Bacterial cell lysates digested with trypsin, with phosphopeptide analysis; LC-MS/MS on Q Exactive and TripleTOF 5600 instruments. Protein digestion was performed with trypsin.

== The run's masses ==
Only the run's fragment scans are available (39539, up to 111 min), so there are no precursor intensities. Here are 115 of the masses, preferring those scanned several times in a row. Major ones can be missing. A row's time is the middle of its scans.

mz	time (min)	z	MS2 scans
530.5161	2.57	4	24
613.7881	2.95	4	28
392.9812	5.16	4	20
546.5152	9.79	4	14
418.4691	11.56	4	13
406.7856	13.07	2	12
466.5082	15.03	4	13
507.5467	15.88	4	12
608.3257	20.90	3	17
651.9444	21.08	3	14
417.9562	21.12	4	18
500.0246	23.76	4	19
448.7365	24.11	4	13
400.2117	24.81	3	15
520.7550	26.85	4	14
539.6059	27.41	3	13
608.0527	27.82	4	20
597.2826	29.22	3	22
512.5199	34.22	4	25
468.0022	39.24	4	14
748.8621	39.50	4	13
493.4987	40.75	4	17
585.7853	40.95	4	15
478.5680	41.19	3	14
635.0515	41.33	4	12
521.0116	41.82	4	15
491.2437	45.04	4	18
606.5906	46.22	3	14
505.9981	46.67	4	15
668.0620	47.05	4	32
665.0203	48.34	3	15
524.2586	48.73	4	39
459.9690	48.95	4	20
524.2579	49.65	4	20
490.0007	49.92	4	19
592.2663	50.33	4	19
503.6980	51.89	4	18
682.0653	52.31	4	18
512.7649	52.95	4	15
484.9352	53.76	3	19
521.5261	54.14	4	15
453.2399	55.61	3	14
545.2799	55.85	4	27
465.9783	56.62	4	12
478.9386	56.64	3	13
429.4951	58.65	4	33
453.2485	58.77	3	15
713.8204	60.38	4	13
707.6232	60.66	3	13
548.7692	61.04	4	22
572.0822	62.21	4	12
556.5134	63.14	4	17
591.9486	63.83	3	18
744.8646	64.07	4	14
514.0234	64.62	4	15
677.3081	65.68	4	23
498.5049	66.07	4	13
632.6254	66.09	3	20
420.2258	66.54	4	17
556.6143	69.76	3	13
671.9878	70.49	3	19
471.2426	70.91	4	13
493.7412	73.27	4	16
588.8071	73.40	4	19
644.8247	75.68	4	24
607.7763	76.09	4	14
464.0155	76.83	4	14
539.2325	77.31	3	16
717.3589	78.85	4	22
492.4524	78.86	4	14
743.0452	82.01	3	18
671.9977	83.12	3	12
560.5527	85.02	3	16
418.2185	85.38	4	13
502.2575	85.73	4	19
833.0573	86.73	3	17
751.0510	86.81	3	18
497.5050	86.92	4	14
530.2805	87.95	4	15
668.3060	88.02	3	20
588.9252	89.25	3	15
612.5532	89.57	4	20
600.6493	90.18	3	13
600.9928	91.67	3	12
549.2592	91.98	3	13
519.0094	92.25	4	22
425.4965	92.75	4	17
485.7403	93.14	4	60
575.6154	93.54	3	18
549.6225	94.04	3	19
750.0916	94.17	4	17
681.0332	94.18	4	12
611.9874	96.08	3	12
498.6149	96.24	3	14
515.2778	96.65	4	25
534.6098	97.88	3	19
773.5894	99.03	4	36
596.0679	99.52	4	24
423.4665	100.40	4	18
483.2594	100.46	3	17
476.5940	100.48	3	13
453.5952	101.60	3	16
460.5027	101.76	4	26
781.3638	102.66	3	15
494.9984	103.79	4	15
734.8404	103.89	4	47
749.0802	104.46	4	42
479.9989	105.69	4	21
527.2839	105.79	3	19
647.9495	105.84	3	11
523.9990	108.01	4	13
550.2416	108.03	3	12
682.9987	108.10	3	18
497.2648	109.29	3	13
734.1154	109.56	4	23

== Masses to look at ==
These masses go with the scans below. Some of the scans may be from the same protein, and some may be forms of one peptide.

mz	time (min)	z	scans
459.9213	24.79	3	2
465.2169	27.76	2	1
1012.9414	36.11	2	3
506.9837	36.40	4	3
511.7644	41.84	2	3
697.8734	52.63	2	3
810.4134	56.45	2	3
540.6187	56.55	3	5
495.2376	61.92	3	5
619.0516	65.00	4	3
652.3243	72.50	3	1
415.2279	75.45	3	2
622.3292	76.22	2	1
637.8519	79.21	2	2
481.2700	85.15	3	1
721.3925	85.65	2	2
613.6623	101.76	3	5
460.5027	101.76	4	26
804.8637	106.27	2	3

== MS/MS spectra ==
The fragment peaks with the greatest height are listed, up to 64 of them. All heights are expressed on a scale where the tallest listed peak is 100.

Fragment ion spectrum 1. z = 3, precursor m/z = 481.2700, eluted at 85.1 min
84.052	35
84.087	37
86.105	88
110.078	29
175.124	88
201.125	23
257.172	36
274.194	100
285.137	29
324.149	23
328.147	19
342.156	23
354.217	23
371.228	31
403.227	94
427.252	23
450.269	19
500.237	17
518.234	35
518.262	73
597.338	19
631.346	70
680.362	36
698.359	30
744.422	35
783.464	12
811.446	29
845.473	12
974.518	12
Annotation: {"175.124": "y1 +R", "274.194": "y2 +V", "403.227": "y3 +E", "518.262": "y4 +D", "631.346": "y5 +L", "744.422": "y6 +L", "845.473": "y7 +T", "974.518": "y8 +E", "371.228": "b3 +KLE", "597.338": "b5 +PE", "698.359": "b6 +T", "811.446": "b7 +L", "500.237": "y4-H2O", "450.269": "b4-H2O", "680.362": "b6-H2O", "783.464": "a7", "328.147": "internal PET"}
Best hit: KLEPETLLDEVR (high, 99%)

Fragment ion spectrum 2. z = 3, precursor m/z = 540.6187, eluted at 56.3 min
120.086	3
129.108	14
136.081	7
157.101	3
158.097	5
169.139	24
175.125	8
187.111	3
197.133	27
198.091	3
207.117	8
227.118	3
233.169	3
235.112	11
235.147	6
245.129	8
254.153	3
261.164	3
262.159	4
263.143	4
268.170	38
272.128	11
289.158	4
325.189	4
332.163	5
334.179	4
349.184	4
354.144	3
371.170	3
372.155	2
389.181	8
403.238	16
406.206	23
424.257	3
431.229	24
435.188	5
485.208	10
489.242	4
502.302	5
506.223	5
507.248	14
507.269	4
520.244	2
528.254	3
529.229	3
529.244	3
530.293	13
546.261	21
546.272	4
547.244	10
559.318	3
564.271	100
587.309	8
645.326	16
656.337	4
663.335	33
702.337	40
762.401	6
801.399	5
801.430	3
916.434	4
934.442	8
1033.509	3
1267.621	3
Annotation: {"175.125": "y1 +R", "262.159": "y2 +S", "349.184": "y3 +S", "406.206": "y4 +G", "507.248": "y5 +T", "564.271": "y6 +G", "663.335": "y7 +V", "332.163": "y7²⁺", "762.401": "y8 +V", "934.442": "y10 +GD", "1033.509": "y11 +V", "1267.621": "y13 +AY", "157.101": "b2 +GV", "254.153": "b3 +P", "424.257": "b5 +VA", "587.309": "b6 +Y", "158.097": "y1-NH3", "245.129": "y2-NH3", "389.181": "y4-NH3", "489.242": "y5-H2O", "546.261": "y6-H2O", "547.244": "y6-NH3", "645.326": "y7-H2O", "916.434": "y10-H2O", "559.318": "a6", "334.179": "internal VAY", "431.229": "internal PVAY", "435.188": "internal YVGD", "530.293": "internal PVAYV"}
Best hit: GVPVAYVGDVVGTGSSR (high, 99%)

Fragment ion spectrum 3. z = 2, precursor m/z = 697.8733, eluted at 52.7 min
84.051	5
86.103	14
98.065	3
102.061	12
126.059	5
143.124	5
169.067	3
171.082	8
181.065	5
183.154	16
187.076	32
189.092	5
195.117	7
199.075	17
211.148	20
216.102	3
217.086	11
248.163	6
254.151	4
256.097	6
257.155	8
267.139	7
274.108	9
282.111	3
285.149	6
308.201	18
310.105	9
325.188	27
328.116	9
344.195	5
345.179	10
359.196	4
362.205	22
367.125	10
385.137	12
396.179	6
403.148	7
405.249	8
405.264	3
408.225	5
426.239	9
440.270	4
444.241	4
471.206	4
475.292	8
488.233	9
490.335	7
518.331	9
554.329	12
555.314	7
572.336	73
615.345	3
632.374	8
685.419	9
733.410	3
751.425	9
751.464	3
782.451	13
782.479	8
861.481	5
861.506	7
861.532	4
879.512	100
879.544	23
Annotation: {"248.163": "y2 +TK", "362.205": "y3 +N", "475.292": "y4 +L", "572.336": "y5 +P", "685.419": "y6 +L", "782.479": "y7 +P", "879.544": "y8 +P", "440.270": "y8²⁺", "217.086": "b2 +ES", "403.148": "b4 +EG", "344.195": "y3-H2O", "345.179": "y3-NH3", "554.329": "y5-H2O", "555.314": "y5-NH3", "861.532": "y8-H2O", "199.075": "b2-H2O", "328.116": "b3-H2O", "385.137": "b4-H2O", "189.092": "a2", "256.097": "internal SEG-H2O", "274.108": "internal SEG", "308.201": "internal IPP", "325.188": "internal PLN", "405.249": "internal PPLP", "426.239": "internal PLNT", "518.331": "internal PPLPL", "632.374": "internal PPLPLN"}
Best hit: ESEGIPPLPLNTK (high, 99%)

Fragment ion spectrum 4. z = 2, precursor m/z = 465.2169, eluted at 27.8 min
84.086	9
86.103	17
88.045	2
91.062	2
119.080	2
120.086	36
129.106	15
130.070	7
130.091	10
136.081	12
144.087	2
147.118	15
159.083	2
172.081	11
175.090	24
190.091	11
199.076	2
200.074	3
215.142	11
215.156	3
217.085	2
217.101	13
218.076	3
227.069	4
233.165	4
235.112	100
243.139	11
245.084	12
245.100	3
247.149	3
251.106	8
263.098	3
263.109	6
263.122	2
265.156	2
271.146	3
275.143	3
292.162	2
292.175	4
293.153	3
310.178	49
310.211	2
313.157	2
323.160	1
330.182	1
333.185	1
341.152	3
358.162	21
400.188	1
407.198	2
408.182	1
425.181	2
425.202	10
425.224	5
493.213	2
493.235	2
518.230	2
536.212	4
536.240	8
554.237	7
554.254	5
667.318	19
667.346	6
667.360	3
Annotation: {"147.118": "y1 +K", "310.178": "y2 +Y", "425.202": "y3 +D", "554.254": "y4 +E", "667.318": "y5 +L", "263.098": "b2 +DF", "129.106": "y1-H2O", "130.091": "y1-NH3", "292.162": "y2-H2O", "293.153": "y2-NH3", "407.198": "y3-H2O", "408.182": "y3-NH3", "536.240": "y4-H2O", "245.100": "b2-H2O", "235.112": "a2", "215.142": "internal LE-CO", "243.139": "internal LE", "358.162": "internal LED"}
Best hit: DFLEDYK (high, 99%)

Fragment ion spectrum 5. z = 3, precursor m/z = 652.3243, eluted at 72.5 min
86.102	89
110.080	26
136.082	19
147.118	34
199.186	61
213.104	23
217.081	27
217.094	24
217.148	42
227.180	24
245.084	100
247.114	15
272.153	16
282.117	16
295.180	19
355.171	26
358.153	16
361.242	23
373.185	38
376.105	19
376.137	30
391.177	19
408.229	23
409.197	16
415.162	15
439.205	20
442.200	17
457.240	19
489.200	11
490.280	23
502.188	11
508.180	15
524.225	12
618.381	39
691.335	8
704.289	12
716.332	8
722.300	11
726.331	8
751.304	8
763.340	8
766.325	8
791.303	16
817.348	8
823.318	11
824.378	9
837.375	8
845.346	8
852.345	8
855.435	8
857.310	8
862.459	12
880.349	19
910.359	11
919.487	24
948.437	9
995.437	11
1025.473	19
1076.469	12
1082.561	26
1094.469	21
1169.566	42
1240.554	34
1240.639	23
Annotation: {"147.118": "y1 +K", "361.242": "y3 +TL", "490.280": "y4 +E", "618.381": "y5 +K", "862.459": "y7 +ED", "1082.561": "y9 +GY", "1169.566": "y10 +S", "1240.639": "y11 +A", "227.180": "b2 +LI", "855.435": "b8-H2O", "199.186": "a2", "489.200": "internal IDEM"}
Best hit: LIDEMIASGYEDKETLK (high, 99%)

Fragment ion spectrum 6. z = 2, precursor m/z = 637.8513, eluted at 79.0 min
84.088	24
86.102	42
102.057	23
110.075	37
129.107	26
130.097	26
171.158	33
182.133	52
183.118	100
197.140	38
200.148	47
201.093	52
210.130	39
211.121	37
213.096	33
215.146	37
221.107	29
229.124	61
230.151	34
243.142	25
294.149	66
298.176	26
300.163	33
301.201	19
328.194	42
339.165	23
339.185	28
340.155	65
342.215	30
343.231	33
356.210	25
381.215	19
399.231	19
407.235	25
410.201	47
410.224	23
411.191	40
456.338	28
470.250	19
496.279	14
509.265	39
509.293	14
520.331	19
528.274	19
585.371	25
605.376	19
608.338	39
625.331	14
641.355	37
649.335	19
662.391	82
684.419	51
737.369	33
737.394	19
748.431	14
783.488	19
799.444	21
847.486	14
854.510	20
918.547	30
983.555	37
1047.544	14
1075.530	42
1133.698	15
Annotation: {"294.149": "y2 +M[Oxidation]K", "407.235": "y3 +L", "520.331": "y4 +I", "649.335": "y5 +E", "748.431": "y6 +V", "847.486": "y7 +V", "918.547": "y8 +A", "1047.544": "y9 +E", "230.151": "y2-CH4SO", "343.231": "y3-CH4SO", "585.371": "y5-CH4SO", "210.130": "b2-H2O", "339.165": "b3-H2O", "340.155": "b3-NH3", "410.201": "b4-H2O", "411.191": "b4-NH3", "509.265": "b5-H2O", "608.338": "b6-H2O", "737.394": "b7-H2O", "399.231": "internal VEAV", "102.057": "imm E"}
Best hit: QVEAVVEILM[Oxidation]K (high, 99%)

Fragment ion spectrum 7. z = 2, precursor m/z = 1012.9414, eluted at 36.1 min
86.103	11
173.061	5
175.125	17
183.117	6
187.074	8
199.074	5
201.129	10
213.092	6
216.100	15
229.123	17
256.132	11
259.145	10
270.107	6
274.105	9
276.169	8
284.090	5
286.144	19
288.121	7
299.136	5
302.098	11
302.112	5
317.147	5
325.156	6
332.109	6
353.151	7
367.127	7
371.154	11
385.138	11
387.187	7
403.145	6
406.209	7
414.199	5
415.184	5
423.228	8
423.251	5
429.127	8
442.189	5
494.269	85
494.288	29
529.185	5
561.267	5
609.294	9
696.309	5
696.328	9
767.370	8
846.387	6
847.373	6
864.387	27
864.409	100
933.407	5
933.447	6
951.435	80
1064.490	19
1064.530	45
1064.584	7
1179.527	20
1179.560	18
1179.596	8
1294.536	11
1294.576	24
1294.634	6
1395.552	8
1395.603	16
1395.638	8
Annotation: {"175.125": "y1 +R", "276.169": "y2 +T", "423.228": "y3 +F", "494.269": "y4 +A", "609.294": "y5 +D", "696.328": "y6 +S", "767.370": "y7 +A", "864.409": "y8 +P", "951.435": "y9 +S", "1064.530": "y10 +L", "1179.560": "y11 +D", "1294.576": "y12 +D", "1395.638": "y13 +T", "229.123": "b2 +ID", "286.144": "b3 +G", "415.184": "b4 +E", "259.145": "y2-NH3", "406.209": "y3-NH3", "846.387": "y8-H2O", "847.373": "y8-NH3", "933.447": "y9-H2O", "201.129": "a2", "387.187": "a4", "187.074": "internal GE", "216.100": "internal TN", "256.132": "internal SPA", "270.107": "internal GET-H2O", "274.105": "internal ASD", "284.090": "internal DGE-H2O", "288.121": "internal GET", "299.136": "internal TNT-H2O", "302.098": "internal DGE", "317.147": "internal TNT", "332.109": "internal TDD", "371.154": "internal PASD", "403.145": "internal DGET", "442.189": "internal PASDA"}
Best hit: IDGETNTDDLSPASDAFTR (high, 99%)

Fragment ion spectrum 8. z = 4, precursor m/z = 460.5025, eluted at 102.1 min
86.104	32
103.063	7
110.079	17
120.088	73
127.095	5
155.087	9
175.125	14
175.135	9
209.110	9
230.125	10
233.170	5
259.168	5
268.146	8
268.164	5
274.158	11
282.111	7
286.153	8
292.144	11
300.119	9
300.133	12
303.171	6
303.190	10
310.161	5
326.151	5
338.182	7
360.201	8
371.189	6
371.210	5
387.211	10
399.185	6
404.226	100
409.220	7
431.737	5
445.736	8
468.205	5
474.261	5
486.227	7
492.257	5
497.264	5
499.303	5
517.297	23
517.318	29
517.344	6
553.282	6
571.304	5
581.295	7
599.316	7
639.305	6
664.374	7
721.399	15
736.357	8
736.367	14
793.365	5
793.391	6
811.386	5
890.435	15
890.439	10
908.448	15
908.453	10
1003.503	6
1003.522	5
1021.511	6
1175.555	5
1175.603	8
Annotation: {"175.125": "y1 +R", "303.171": "y2 +Q", "404.226": "y3 +T", "517.318": "y4 +I", "259.168": "y4²⁺", "664.374": "y5 +F", "721.399": "y6 +G", "581.295": "y16³⁺", "300.119": "b3 +PSD", "399.185": "b4 +V", "486.227": "b5 +S", "599.316": "b6 +L", "736.367": "b7 +H", "908.448": "b9 +AT", "1021.511": "b10 +L", "1175.603": "b12 +PG", "286.153": "y2-NH3", "387.211": "y3-NH3", "499.303": "y4-H2O", "282.111": "b3-H2O", "468.205": "b5-H2O", "890.435": "b9-H2O", "445.736": "b9-H2O²⁺", "1003.522": "b10-H2O", "371.189": "a4", "571.304": "a6", "268.164": "internal LPG", "338.182": "internal SLH", "409.220": "internal SLHA"}
Best hit: PSDVSLHATLPGFITQR (high, 99%)

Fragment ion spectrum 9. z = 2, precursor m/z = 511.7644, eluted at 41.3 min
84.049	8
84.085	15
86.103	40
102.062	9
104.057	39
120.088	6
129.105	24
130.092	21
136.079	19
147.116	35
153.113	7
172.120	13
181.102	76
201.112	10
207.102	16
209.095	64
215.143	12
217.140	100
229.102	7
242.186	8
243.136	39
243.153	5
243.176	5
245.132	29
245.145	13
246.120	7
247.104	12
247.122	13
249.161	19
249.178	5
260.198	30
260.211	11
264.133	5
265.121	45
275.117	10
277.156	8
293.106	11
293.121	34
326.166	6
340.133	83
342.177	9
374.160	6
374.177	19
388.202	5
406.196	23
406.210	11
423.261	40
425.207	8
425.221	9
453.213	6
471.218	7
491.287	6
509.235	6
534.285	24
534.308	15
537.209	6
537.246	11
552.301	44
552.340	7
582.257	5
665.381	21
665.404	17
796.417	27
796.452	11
Annotation: {"147.116": "y1 +K", "260.198": "y2 +L", "423.261": "y3 +Y", "552.301": "y4 +E", "665.381": "y5 +I", "796.417": "y6 +M", "471.218": "b4", "129.105": "y1-H2O", "242.186": "y2-H2O", "243.176": "y2-NH3", "534.285": "y4-H2O", "209.095": "b2-H2O", "340.133": "b3-H2O", "453.213": "b4-H2O", "582.257": "b5-H2O", "374.177": "internal MIE", "406.196": "internal IEY"}
Best hit: EPMIEYLK (high, 99%)

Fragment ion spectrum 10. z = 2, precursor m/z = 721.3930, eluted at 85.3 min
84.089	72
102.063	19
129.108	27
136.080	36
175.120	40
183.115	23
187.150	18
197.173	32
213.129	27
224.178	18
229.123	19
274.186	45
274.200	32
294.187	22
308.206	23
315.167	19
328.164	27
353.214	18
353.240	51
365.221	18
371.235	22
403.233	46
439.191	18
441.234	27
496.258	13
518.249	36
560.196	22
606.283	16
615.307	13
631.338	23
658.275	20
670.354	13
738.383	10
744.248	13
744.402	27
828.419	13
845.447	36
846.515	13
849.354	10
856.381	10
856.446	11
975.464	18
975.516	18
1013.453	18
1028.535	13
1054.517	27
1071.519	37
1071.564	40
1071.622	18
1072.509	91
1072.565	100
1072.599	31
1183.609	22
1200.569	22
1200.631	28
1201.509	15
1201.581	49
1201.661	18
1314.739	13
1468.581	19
Same neutral mass as scan 1, at another charge and at about the same time. Shared peaks include scan 1's b3, y1, y2, y3, y4 and y5.
Annotation: {"175.120": "y1 +R", "274.186": "y2 +V", "403.233": "y3 +E", "518.249": "y4 +D", "631.338": "y5 +L", "744.402": "y6 +L", "845.447": "y7 +T", "1071.564": "y9 +PE", "1200.631": "y10 +E", "371.235": "b3 +KLE", "828.419": "y7-NH3", "1054.517": "y9-NH3", "1183.609": "y10-NH3", "224.178": "b2-H2O", "353.214": "b3-H2O", "441.234": "internal PETL"}
Best hit: KLEPETLLDEVR (high, 99%)

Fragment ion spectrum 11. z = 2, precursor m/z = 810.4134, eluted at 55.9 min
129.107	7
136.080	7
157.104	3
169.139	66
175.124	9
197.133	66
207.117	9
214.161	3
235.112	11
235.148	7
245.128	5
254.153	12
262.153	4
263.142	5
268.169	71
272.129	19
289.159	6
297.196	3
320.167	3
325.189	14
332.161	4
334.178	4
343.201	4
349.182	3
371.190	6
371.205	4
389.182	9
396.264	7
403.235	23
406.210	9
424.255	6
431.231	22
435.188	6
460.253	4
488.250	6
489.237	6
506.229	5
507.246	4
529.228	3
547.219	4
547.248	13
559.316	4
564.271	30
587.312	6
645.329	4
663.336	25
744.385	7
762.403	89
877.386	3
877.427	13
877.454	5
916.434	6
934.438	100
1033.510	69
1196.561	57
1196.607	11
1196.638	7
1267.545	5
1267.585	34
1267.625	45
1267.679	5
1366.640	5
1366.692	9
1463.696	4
The same neutral mass as scan 2, in a different charge state and at about the same time. Shared peaks include that scan's y4, y5, y6, y7, y8, y10, y11 and y13.
Annotation: {"175.124": "y1 +R", "262.153": "y2 +S", "349.182": "y3 +S", "406.210": "y4 +G", "507.246": "y5 +T", "564.271": "y6 +G", "663.336": "y7 +V", "762.403": "y8 +V", "877.427": "y9 +D", "934.438": "y10 +G", "1033.510": "y11 +V", "1196.607": "y12 +Y", "1267.625": "y13 +A", "1366.692": "y14 +V", "1463.696": "y15 +P", "254.153": "b3 +GVP", "424.255": "b5 +VA", "587.312": "b6 +Y", "245.128": "y2-NH3", "332.161": "y3-NH3", "389.182": "y4-NH3", "489.237": "y5-H2O", "547.248": "y6-NH3", "645.329": "y7-H2O", "744.385": "y8-H2O", "916.434": "y10-H2O", "1196.638": "b13-H2O", "129.107": "a2", "396.264": "a5", "559.316": "a6", "235.148": "internal YV-CO", "263.142": "internal YV", "268.169": "internal PVA", "334.178": "internal VAY", "371.190": "internal VGDV", "431.231": "internal PVAY", "435.188": "internal YVGD"}
Best hit: GVPVAYVGDVVGTGSSR (high, 99%)

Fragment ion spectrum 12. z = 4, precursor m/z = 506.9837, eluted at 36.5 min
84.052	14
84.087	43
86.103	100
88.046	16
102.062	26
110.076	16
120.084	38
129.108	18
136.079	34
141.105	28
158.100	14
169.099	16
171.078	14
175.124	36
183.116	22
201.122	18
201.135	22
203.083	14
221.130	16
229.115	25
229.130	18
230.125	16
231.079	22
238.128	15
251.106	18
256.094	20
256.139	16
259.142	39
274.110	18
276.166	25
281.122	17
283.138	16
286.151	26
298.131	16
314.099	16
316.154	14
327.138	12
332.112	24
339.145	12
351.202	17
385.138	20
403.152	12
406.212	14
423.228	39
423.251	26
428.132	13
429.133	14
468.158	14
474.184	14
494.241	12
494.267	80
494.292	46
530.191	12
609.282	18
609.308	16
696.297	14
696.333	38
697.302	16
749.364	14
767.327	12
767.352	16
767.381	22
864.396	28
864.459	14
Same neutral mass as scan 7, in a different charge state and at about the same time. Recurring here: that scan's y1, y2, y3, y4, y5, y6, y7 and y8.
Annotation: {"175.124": "y1 +R", "276.166": "y2 +T", "423.228": "y3 +F", "494.267": "y4 +A", "609.308": "y5 +D", "696.333": "y6 +S", "767.381": "y7 +A", "864.396": "y8 +P", "229.115": "b2 +ID", "286.151": "b3 +G", "259.142": "y2-NH3", "406.212": "y3-NH3", "749.364": "y7-H2O", "201.122": "a2", "314.099": "internal TDD-H2O", "316.154": "internal DLS", "332.112": "internal TDD", "403.152": "internal DGET"}
Best hit: IDGETNTDDLSPASDAFTR (high, 99%)

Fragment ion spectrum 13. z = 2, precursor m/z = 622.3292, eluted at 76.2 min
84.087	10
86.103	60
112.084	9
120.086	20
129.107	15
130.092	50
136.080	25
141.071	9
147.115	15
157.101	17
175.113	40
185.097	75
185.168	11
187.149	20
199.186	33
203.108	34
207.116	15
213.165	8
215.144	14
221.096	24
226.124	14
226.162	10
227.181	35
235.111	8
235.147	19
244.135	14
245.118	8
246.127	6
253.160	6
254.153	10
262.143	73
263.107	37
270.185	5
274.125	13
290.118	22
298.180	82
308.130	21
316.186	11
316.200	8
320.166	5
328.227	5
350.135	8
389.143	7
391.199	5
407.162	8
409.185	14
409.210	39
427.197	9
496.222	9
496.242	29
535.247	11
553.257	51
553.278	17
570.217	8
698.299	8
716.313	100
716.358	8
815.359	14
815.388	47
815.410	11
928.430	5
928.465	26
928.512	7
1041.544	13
Annotation: {"147.115": "y1 +K", "262.143": "y2 +D", "409.210": "y3 +F", "496.242": "y4 +S", "553.257": "y5 +G", "716.313": "y6 +Y", "815.388": "y7 +V", "928.465": "y8 +L", "1041.544": "y9 +L", "203.108": "b2 +TT", "316.186": "b3 +L", "244.135": "y2-H2O", "245.118": "y2-NH3", "391.199": "y3-H2O", "535.247": "y5-H2O", "698.299": "y6-H2O", "185.097": "b2-H2O", "298.180": "b3-H2O", "175.113": "a2", "207.116": "internal SF-CO", "235.111": "internal SF", "263.107": "internal FD", "328.227": "internal TLL", "350.135": "internal SFD"}
Best hit: TTLLVYGSFDK (high, 99%)

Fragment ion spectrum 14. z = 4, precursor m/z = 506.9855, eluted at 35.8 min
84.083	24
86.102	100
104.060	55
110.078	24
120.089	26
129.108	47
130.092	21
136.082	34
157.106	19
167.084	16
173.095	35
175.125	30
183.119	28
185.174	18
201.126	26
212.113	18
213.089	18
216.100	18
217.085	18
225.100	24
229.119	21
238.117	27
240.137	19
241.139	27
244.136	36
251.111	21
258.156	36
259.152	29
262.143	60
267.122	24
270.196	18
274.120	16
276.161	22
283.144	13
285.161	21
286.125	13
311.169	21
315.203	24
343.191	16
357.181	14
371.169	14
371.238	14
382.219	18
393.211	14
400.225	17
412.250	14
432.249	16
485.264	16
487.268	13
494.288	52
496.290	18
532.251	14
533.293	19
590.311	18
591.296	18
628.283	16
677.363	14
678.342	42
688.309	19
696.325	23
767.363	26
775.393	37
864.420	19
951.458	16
The same precursor as scan 12. Recurring here: that scan's b2, y1, y2, y6 and y7.
Annotation: {"175.125": "y1 +R", "276.161": "y2 +T", "212.113": "y3²⁺ +F", "494.288": "y4 +A", "696.325": "y6 +SD", "767.363": "y7 +A", "864.420": "y8 +P", "951.458": "y9 +S", "229.119": "b2 +ID", "157.106": "y1-H2O", "258.156": "y2-H2O", "591.296": "y5-H2O", "678.342": "y6-H2O", "201.126": "a2"}
Best hit: IDGETNTDDLSPASDAFTR (high, 99%)

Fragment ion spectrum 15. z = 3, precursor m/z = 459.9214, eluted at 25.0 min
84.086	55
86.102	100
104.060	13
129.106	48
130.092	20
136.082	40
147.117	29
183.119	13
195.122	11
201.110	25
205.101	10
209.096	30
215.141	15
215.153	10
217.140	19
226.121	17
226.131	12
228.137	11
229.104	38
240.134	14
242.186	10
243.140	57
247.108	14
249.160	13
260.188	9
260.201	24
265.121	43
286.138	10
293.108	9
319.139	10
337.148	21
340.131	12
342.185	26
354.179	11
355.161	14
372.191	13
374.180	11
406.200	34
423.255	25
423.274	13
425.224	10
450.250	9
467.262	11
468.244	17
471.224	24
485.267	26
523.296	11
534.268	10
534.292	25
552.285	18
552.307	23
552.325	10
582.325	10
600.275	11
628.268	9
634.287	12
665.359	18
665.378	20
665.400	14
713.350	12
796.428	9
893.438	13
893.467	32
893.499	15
Compared with scan 9, the neutral mass is about 355.23 Da heavier. Shared peaks include that scan's y1, y2, y3, y4, y5 and y6.
Annotation: {"147.117": "y1 +K", "260.201": "y2 +L", "423.255": "y3 +Y", "552.307": "y4 +E", "665.378": "y5 +I", "796.428": "y6 +M", "893.467": "y7 +P", "228.137": "b2 +LN", "485.267": "b4 +KE", "243.140": "b4²⁺", "582.325": "b5 +P", "713.350": "b6 +M", "242.186": "y2-H2O", "534.292": "y4-H2O", "467.262": "b4-H2O", "468.244": "b4-NH3", "342.185": "internal PMI", "354.179": "internal NKE-H2O", "372.191": "internal NKE", "374.180": "internal MIE", "406.200": "internal IEY", "471.224": "internal EPMI", "634.287": "internal PMIEY"}
Best hit: LNKEPMIEYLK (high, 99%)

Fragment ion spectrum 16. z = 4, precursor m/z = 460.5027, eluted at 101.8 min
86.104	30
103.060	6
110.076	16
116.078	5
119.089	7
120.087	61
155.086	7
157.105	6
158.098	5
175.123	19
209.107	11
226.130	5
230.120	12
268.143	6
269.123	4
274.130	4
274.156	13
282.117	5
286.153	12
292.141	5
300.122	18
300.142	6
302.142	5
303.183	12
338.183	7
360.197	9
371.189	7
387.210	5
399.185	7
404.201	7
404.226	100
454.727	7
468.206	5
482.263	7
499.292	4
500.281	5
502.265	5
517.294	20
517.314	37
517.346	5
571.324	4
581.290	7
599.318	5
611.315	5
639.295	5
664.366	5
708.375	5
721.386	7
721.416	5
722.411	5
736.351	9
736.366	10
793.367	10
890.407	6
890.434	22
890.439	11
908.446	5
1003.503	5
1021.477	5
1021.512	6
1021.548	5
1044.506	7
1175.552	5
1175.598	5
The same precursor as scan 8 and at about the same time. Recurring here: scan 8's b9, b12, y1, y3, y4, y5, y6 and y16³⁺.
Annotation: {"175.123": "y1 +R", "303.183": "y2 +Q", "404.226": "y3 +T", "517.314": "y4 +I", "664.366": "y5 +F", "721.386": "y6 +G", "581.290": "y16³⁺", "300.122": "b3 +PSD", "399.185": "b4 +V", "599.318": "b6 +SL", "736.366": "b7 +H", "404.201": "b8²⁺ +A", "908.446": "b9 +T", "454.727": "b9²⁺", "1021.548": "b10 +L", "1175.598": "b12 +PG", "157.105": "y1-H2O", "158.098": "y1-NH3", "286.153": "y2-NH3", "387.210": "y3-NH3", "499.292": "y4-H2O", "500.281": "y4-NH3", "282.117": "b3-H2O", "468.206": "b5-H2O", "890.439": "b9-H2O", "1003.503": "b10-H2O", "502.265": "b10-H2O²⁺", "371.189": "a4", "708.375": "a7", "209.107": "internal HA", "338.183": "internal SLH"}
Best hit: PSDVSLHATLPGFITQR (high, 99%)

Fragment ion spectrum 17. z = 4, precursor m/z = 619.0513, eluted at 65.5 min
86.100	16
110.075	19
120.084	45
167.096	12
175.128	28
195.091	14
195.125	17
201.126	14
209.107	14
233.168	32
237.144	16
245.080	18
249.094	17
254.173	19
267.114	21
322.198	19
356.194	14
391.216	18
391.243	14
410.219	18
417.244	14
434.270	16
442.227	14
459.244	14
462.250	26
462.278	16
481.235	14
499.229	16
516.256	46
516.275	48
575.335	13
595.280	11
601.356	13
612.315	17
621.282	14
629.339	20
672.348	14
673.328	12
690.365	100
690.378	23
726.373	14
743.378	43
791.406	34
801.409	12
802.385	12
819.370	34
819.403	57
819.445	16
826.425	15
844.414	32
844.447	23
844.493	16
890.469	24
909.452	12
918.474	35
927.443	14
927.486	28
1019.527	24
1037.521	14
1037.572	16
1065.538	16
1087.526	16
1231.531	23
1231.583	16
Annotation: {"459.244": "y3 +HFR", "516.275": "y4 +G", "629.339": "y5 +I", "743.378": "y6 +N", "844.447": "y7 +T", "595.280": "y15³⁺", "391.216": "b3 +RPH", "462.250": "b4 +A", "575.335": "b5 +I", "690.365": "b6 +D", "819.403": "b7 +E", "410.219": "b7²⁺", "918.474": "b8 +V", "1065.538": "b9 +F", "442.227": "y3-NH3", "499.229": "y4-NH3", "612.315": "y5-NH3", "726.373": "y6-NH3", "826.425": "y7-H2O", "927.486": "y8-CH4SO", "819.370": "y14-NH3²⁺", "672.348": "b6-H2O", "673.328": "b6-NH3", "801.409": "b7-H2O", "802.385": "b7-NH3", "791.406": "a7", "890.469": "a8", "167.096": "internal GH-CO", "195.091": "internal GH", "249.094": "internal M[Oxidation]T", "417.244": "internal VFIG"}
Best hit: RPHAIDEVFIGSC[Carbamidomethyl]M[Oxidation]TNIGHFR (high, 99%)

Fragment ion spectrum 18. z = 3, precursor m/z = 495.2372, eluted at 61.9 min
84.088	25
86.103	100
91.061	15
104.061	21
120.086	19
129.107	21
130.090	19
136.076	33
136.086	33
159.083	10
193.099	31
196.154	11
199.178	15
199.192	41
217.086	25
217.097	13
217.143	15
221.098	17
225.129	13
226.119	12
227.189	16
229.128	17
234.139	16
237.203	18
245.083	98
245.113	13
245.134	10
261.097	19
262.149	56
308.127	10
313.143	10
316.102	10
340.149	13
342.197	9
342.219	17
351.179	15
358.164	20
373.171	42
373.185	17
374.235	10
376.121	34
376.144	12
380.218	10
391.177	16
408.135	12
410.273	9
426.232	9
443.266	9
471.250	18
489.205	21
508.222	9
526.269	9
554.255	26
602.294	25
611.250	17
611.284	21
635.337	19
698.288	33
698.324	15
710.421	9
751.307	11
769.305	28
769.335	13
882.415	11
Annotation: {"262.149": "y2 +DK", "391.177": "y3 +E", "554.255": "y4 +Y", "611.284": "y5 +G", "698.288": "y6 +S", "769.335": "y7 +A", "882.415": "y8 +I", "342.197": "b3 +LID", "471.250": "b4 +E", "602.294": "b5 +M", "130.090": "y1-NH3", "245.113": "y2-NH3", "373.171": "y3-H2O", "751.307": "y7-H2O", "199.178": "a2", "308.127": "internal SGY", "340.149": "internal IDE-H2O", "358.164": "internal IDE", "376.121": "internal DEM", "408.135": "internal YED", "489.205": "internal IDEM", "136.076": "imm Y"}
Best hit: LIDEMIASGYEDK (high, 99%)

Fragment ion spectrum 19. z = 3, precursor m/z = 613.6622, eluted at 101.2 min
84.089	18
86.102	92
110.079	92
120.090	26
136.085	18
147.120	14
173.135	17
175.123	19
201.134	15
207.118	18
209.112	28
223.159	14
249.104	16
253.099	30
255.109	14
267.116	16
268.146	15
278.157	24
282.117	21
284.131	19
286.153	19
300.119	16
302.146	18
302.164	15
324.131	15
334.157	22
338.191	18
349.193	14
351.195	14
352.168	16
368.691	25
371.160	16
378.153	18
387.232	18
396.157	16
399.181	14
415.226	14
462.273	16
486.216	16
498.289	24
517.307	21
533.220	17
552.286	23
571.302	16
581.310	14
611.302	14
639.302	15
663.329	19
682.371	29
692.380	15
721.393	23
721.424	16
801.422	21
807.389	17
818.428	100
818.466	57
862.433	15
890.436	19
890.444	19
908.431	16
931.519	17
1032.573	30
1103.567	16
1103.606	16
Same neutral mass as scan 8, in a different charge state. The peaks in common include scan 8's b3, b4, b5, b9, y1, y4 and y6.
Annotation: {"175.123": "y1 +R", "517.307": "y4 +ITQ", "721.393": "y6 +GF", "818.466": "y7 +P", "931.519": "y8 +L", "1032.573": "y9 +T", "1103.606": "y10 +A", "300.119": "b3 +PSD", "399.181": "b4 +V", "486.216": "b5 +S", "368.691": "b7²⁺ +LH", "807.389": "b8 +A", "908.431": "b9 +T", "286.153": "y2-NH3", "801.422": "y7-NH3", "862.433": "y16-H2O²⁺", "282.117": "b3-H2O", "581.310": "b6-H2O", "890.436": "b9-H2O", "302.146": "internal PGF", "415.226": "internal LPGF"}
Best hit: PSDVSLHATLPGFITQR (high, 99%)

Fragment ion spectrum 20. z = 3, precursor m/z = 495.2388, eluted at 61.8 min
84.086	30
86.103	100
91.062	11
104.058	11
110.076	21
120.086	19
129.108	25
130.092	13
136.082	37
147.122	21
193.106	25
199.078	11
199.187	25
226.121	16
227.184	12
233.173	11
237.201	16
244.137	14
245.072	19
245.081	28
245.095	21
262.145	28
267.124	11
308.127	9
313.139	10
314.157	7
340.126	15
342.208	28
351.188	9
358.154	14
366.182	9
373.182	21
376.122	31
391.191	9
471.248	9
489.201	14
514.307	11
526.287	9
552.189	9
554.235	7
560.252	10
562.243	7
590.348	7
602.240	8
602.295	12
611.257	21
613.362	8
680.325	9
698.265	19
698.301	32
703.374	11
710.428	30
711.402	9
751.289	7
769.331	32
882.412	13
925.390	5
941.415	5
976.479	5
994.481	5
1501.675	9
Same precursor as scan 18 and at about the same time. Shared peaks include that scan's b4, b5, y2, y6, y7 and y8.
Annotation: {"262.145": "y2 +DK", "391.191": "y3 +E", "554.235": "y4 +Y", "611.257": "y5 +G", "698.301": "y6 +S", "769.331": "y7 +A", "882.412": "y8 +I", "227.184": "b2 +LI", "342.208": "b3 +D", "471.248": "b4 +E", "602.295": "b5 +M", "130.092": "y1-NH3", "244.137": "y2-H2O", "373.182": "y3-H2O", "199.187": "a2", "308.127": "internal SGY", "376.122": "internal DEM", "489.201": "internal IDEM"}
Best hit: LIDEMIASGYEDK (high, 99%)

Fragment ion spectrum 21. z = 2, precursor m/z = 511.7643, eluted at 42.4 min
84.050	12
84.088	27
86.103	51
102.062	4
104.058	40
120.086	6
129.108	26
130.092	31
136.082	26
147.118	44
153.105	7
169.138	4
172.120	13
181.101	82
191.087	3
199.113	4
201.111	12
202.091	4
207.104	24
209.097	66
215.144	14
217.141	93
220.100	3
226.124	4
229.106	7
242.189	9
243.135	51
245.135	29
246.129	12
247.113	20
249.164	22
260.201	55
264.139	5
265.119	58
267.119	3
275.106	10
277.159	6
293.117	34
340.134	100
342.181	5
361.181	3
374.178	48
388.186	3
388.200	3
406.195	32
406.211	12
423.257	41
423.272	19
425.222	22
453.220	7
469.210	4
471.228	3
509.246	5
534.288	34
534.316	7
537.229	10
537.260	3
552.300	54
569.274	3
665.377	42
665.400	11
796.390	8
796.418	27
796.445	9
Same precursor as scan 9. Recurring here: scan 9's b4, y1, y2, y3, y4, y5 and y6.
Annotation: {"147.118": "y1 +K", "260.201": "y2 +L", "423.257": "y3 +Y", "552.300": "y4 +E", "665.377": "y5 +I", "796.418": "y6 +M", "471.228": "b4", "242.189": "y2-H2O", "534.288": "y4-H2O", "209.097": "b2-H2O", "340.134": "b3-H2O", "453.220": "b4-H2O", "199.113": "a2", "342.181": "internal PMI", "374.178": "internal MIE", "388.186": "internal IEY-H2O", "406.195": "internal IEY", "537.229": "internal MIEY"}
Best hit: EPMIEYLK (high, 99%)

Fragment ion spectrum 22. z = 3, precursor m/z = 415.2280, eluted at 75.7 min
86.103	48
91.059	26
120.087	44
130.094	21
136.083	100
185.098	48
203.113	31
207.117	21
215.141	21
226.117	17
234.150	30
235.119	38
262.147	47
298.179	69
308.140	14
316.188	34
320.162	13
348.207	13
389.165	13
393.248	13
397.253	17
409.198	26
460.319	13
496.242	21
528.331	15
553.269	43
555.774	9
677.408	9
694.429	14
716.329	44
The same neutral mass as scan 13, at another charge. Shared peaks include scan 13's b3, y2, y4, y5 and y6.
Annotation: {"262.147": "y2 +DK", "409.198": "y3 +F", "496.242": "y4 +S", "553.269": "y5 +G", "716.329": "y6 +Y", "316.188": "b3 +TTL", "528.331": "b5 +LV", "185.098": "b2-H2O", "298.179": "b3-H2O", "320.162": "internal VYG"}
Best hit: TTLLVYGSFDK (high, 99%)

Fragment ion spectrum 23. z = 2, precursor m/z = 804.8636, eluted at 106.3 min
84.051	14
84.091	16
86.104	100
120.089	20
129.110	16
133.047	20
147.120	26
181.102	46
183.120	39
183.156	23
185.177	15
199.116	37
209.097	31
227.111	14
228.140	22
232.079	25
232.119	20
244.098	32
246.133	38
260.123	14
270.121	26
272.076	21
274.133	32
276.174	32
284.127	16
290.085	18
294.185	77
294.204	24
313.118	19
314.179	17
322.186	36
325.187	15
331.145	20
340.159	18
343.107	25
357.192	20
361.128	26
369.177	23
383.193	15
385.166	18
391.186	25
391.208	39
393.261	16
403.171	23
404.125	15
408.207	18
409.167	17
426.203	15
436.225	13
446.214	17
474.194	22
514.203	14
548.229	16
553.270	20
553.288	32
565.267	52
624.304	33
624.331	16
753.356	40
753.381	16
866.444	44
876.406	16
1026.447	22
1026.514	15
Annotation: {"294.185": "y2 +FK", "393.261": "y3 +V", "553.288": "y4 +C[Carbamidomethyl]", "624.304": "y5 +A", "753.356": "y6 +E", "866.444": "y7 +I", "1026.447": "y8 +C[Carbamidomethyl]", "227.111": "b2 +EP", "276.174": "y2-H2O", "209.097": "b2-H2O", "322.186": "b3-H2O", "436.225": "b4-H2O", "565.267": "b5-H2O", "199.116": "a2", "314.179": "internal IEA", "325.187": "internal PLN", "331.145": "internal AC[Carbamidomethyl]V", "403.171": "internal EC[Carbamidomethyl]I", "404.125": "internal NEC[Carbamidomethyl]", "133.047": "imm C(cam)"}
Best hit: EPLNEC[Carbamidomethyl]IEAC[Carbamidomethyl]VFK (high, 99%)

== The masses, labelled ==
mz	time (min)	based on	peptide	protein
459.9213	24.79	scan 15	LNKEPMIEYLK	acnB
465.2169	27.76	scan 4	DFLEDYK	acnB
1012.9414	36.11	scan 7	IDGETNTDDLSPASDAFTR	acnB
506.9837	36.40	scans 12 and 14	IDGETNTDDLSPASDAFTR	acnB
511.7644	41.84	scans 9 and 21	EPMIEYLK	acnB
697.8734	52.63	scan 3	ESEGIPPLPLNTK	a variant or close relative of acnB
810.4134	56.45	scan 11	GVPVAYVGDVVGTGSSR	acnB
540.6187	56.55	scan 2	GVPVAYVGDVVGTGSSR	acnB
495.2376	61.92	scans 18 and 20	LIDEMIASGYEDK	acnB
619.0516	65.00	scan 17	RPHAIDEVFIGSC[Carbamidomethyl]M[Oxidation]TNIGHFR	acnB
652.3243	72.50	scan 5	LIDEMIASGYEDKETLK	acnB
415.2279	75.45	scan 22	TTLLVYGSFDK	acnB
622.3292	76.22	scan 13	TTLLVYGSFDK	acnB
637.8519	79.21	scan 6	QVEAVVEILM[Oxidation]K	a variant or close relative of acnB
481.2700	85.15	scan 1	KLEPETLLDEVR	acnB
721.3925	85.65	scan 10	KLEPETLLDEVR	acnB
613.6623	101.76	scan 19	PSDVSLHATLPGFITQR	acnB
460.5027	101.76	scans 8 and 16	PSDVSLHATLPGFITQR	acnB
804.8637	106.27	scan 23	EPLNEC[Carbamidomethyl]IEAC[Carbamidomethyl]VFK	acnB

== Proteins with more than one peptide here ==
- Scans 1, 2, 3, 4, 5, 6, 7, 8, 9, 10, 11, 12, 13, 14, 15, 16, 17, 18, 19, 20, 21, 22 and 23: 14 peptides of Aconitate hydratase B (acnB, P56418) or of its close relatives.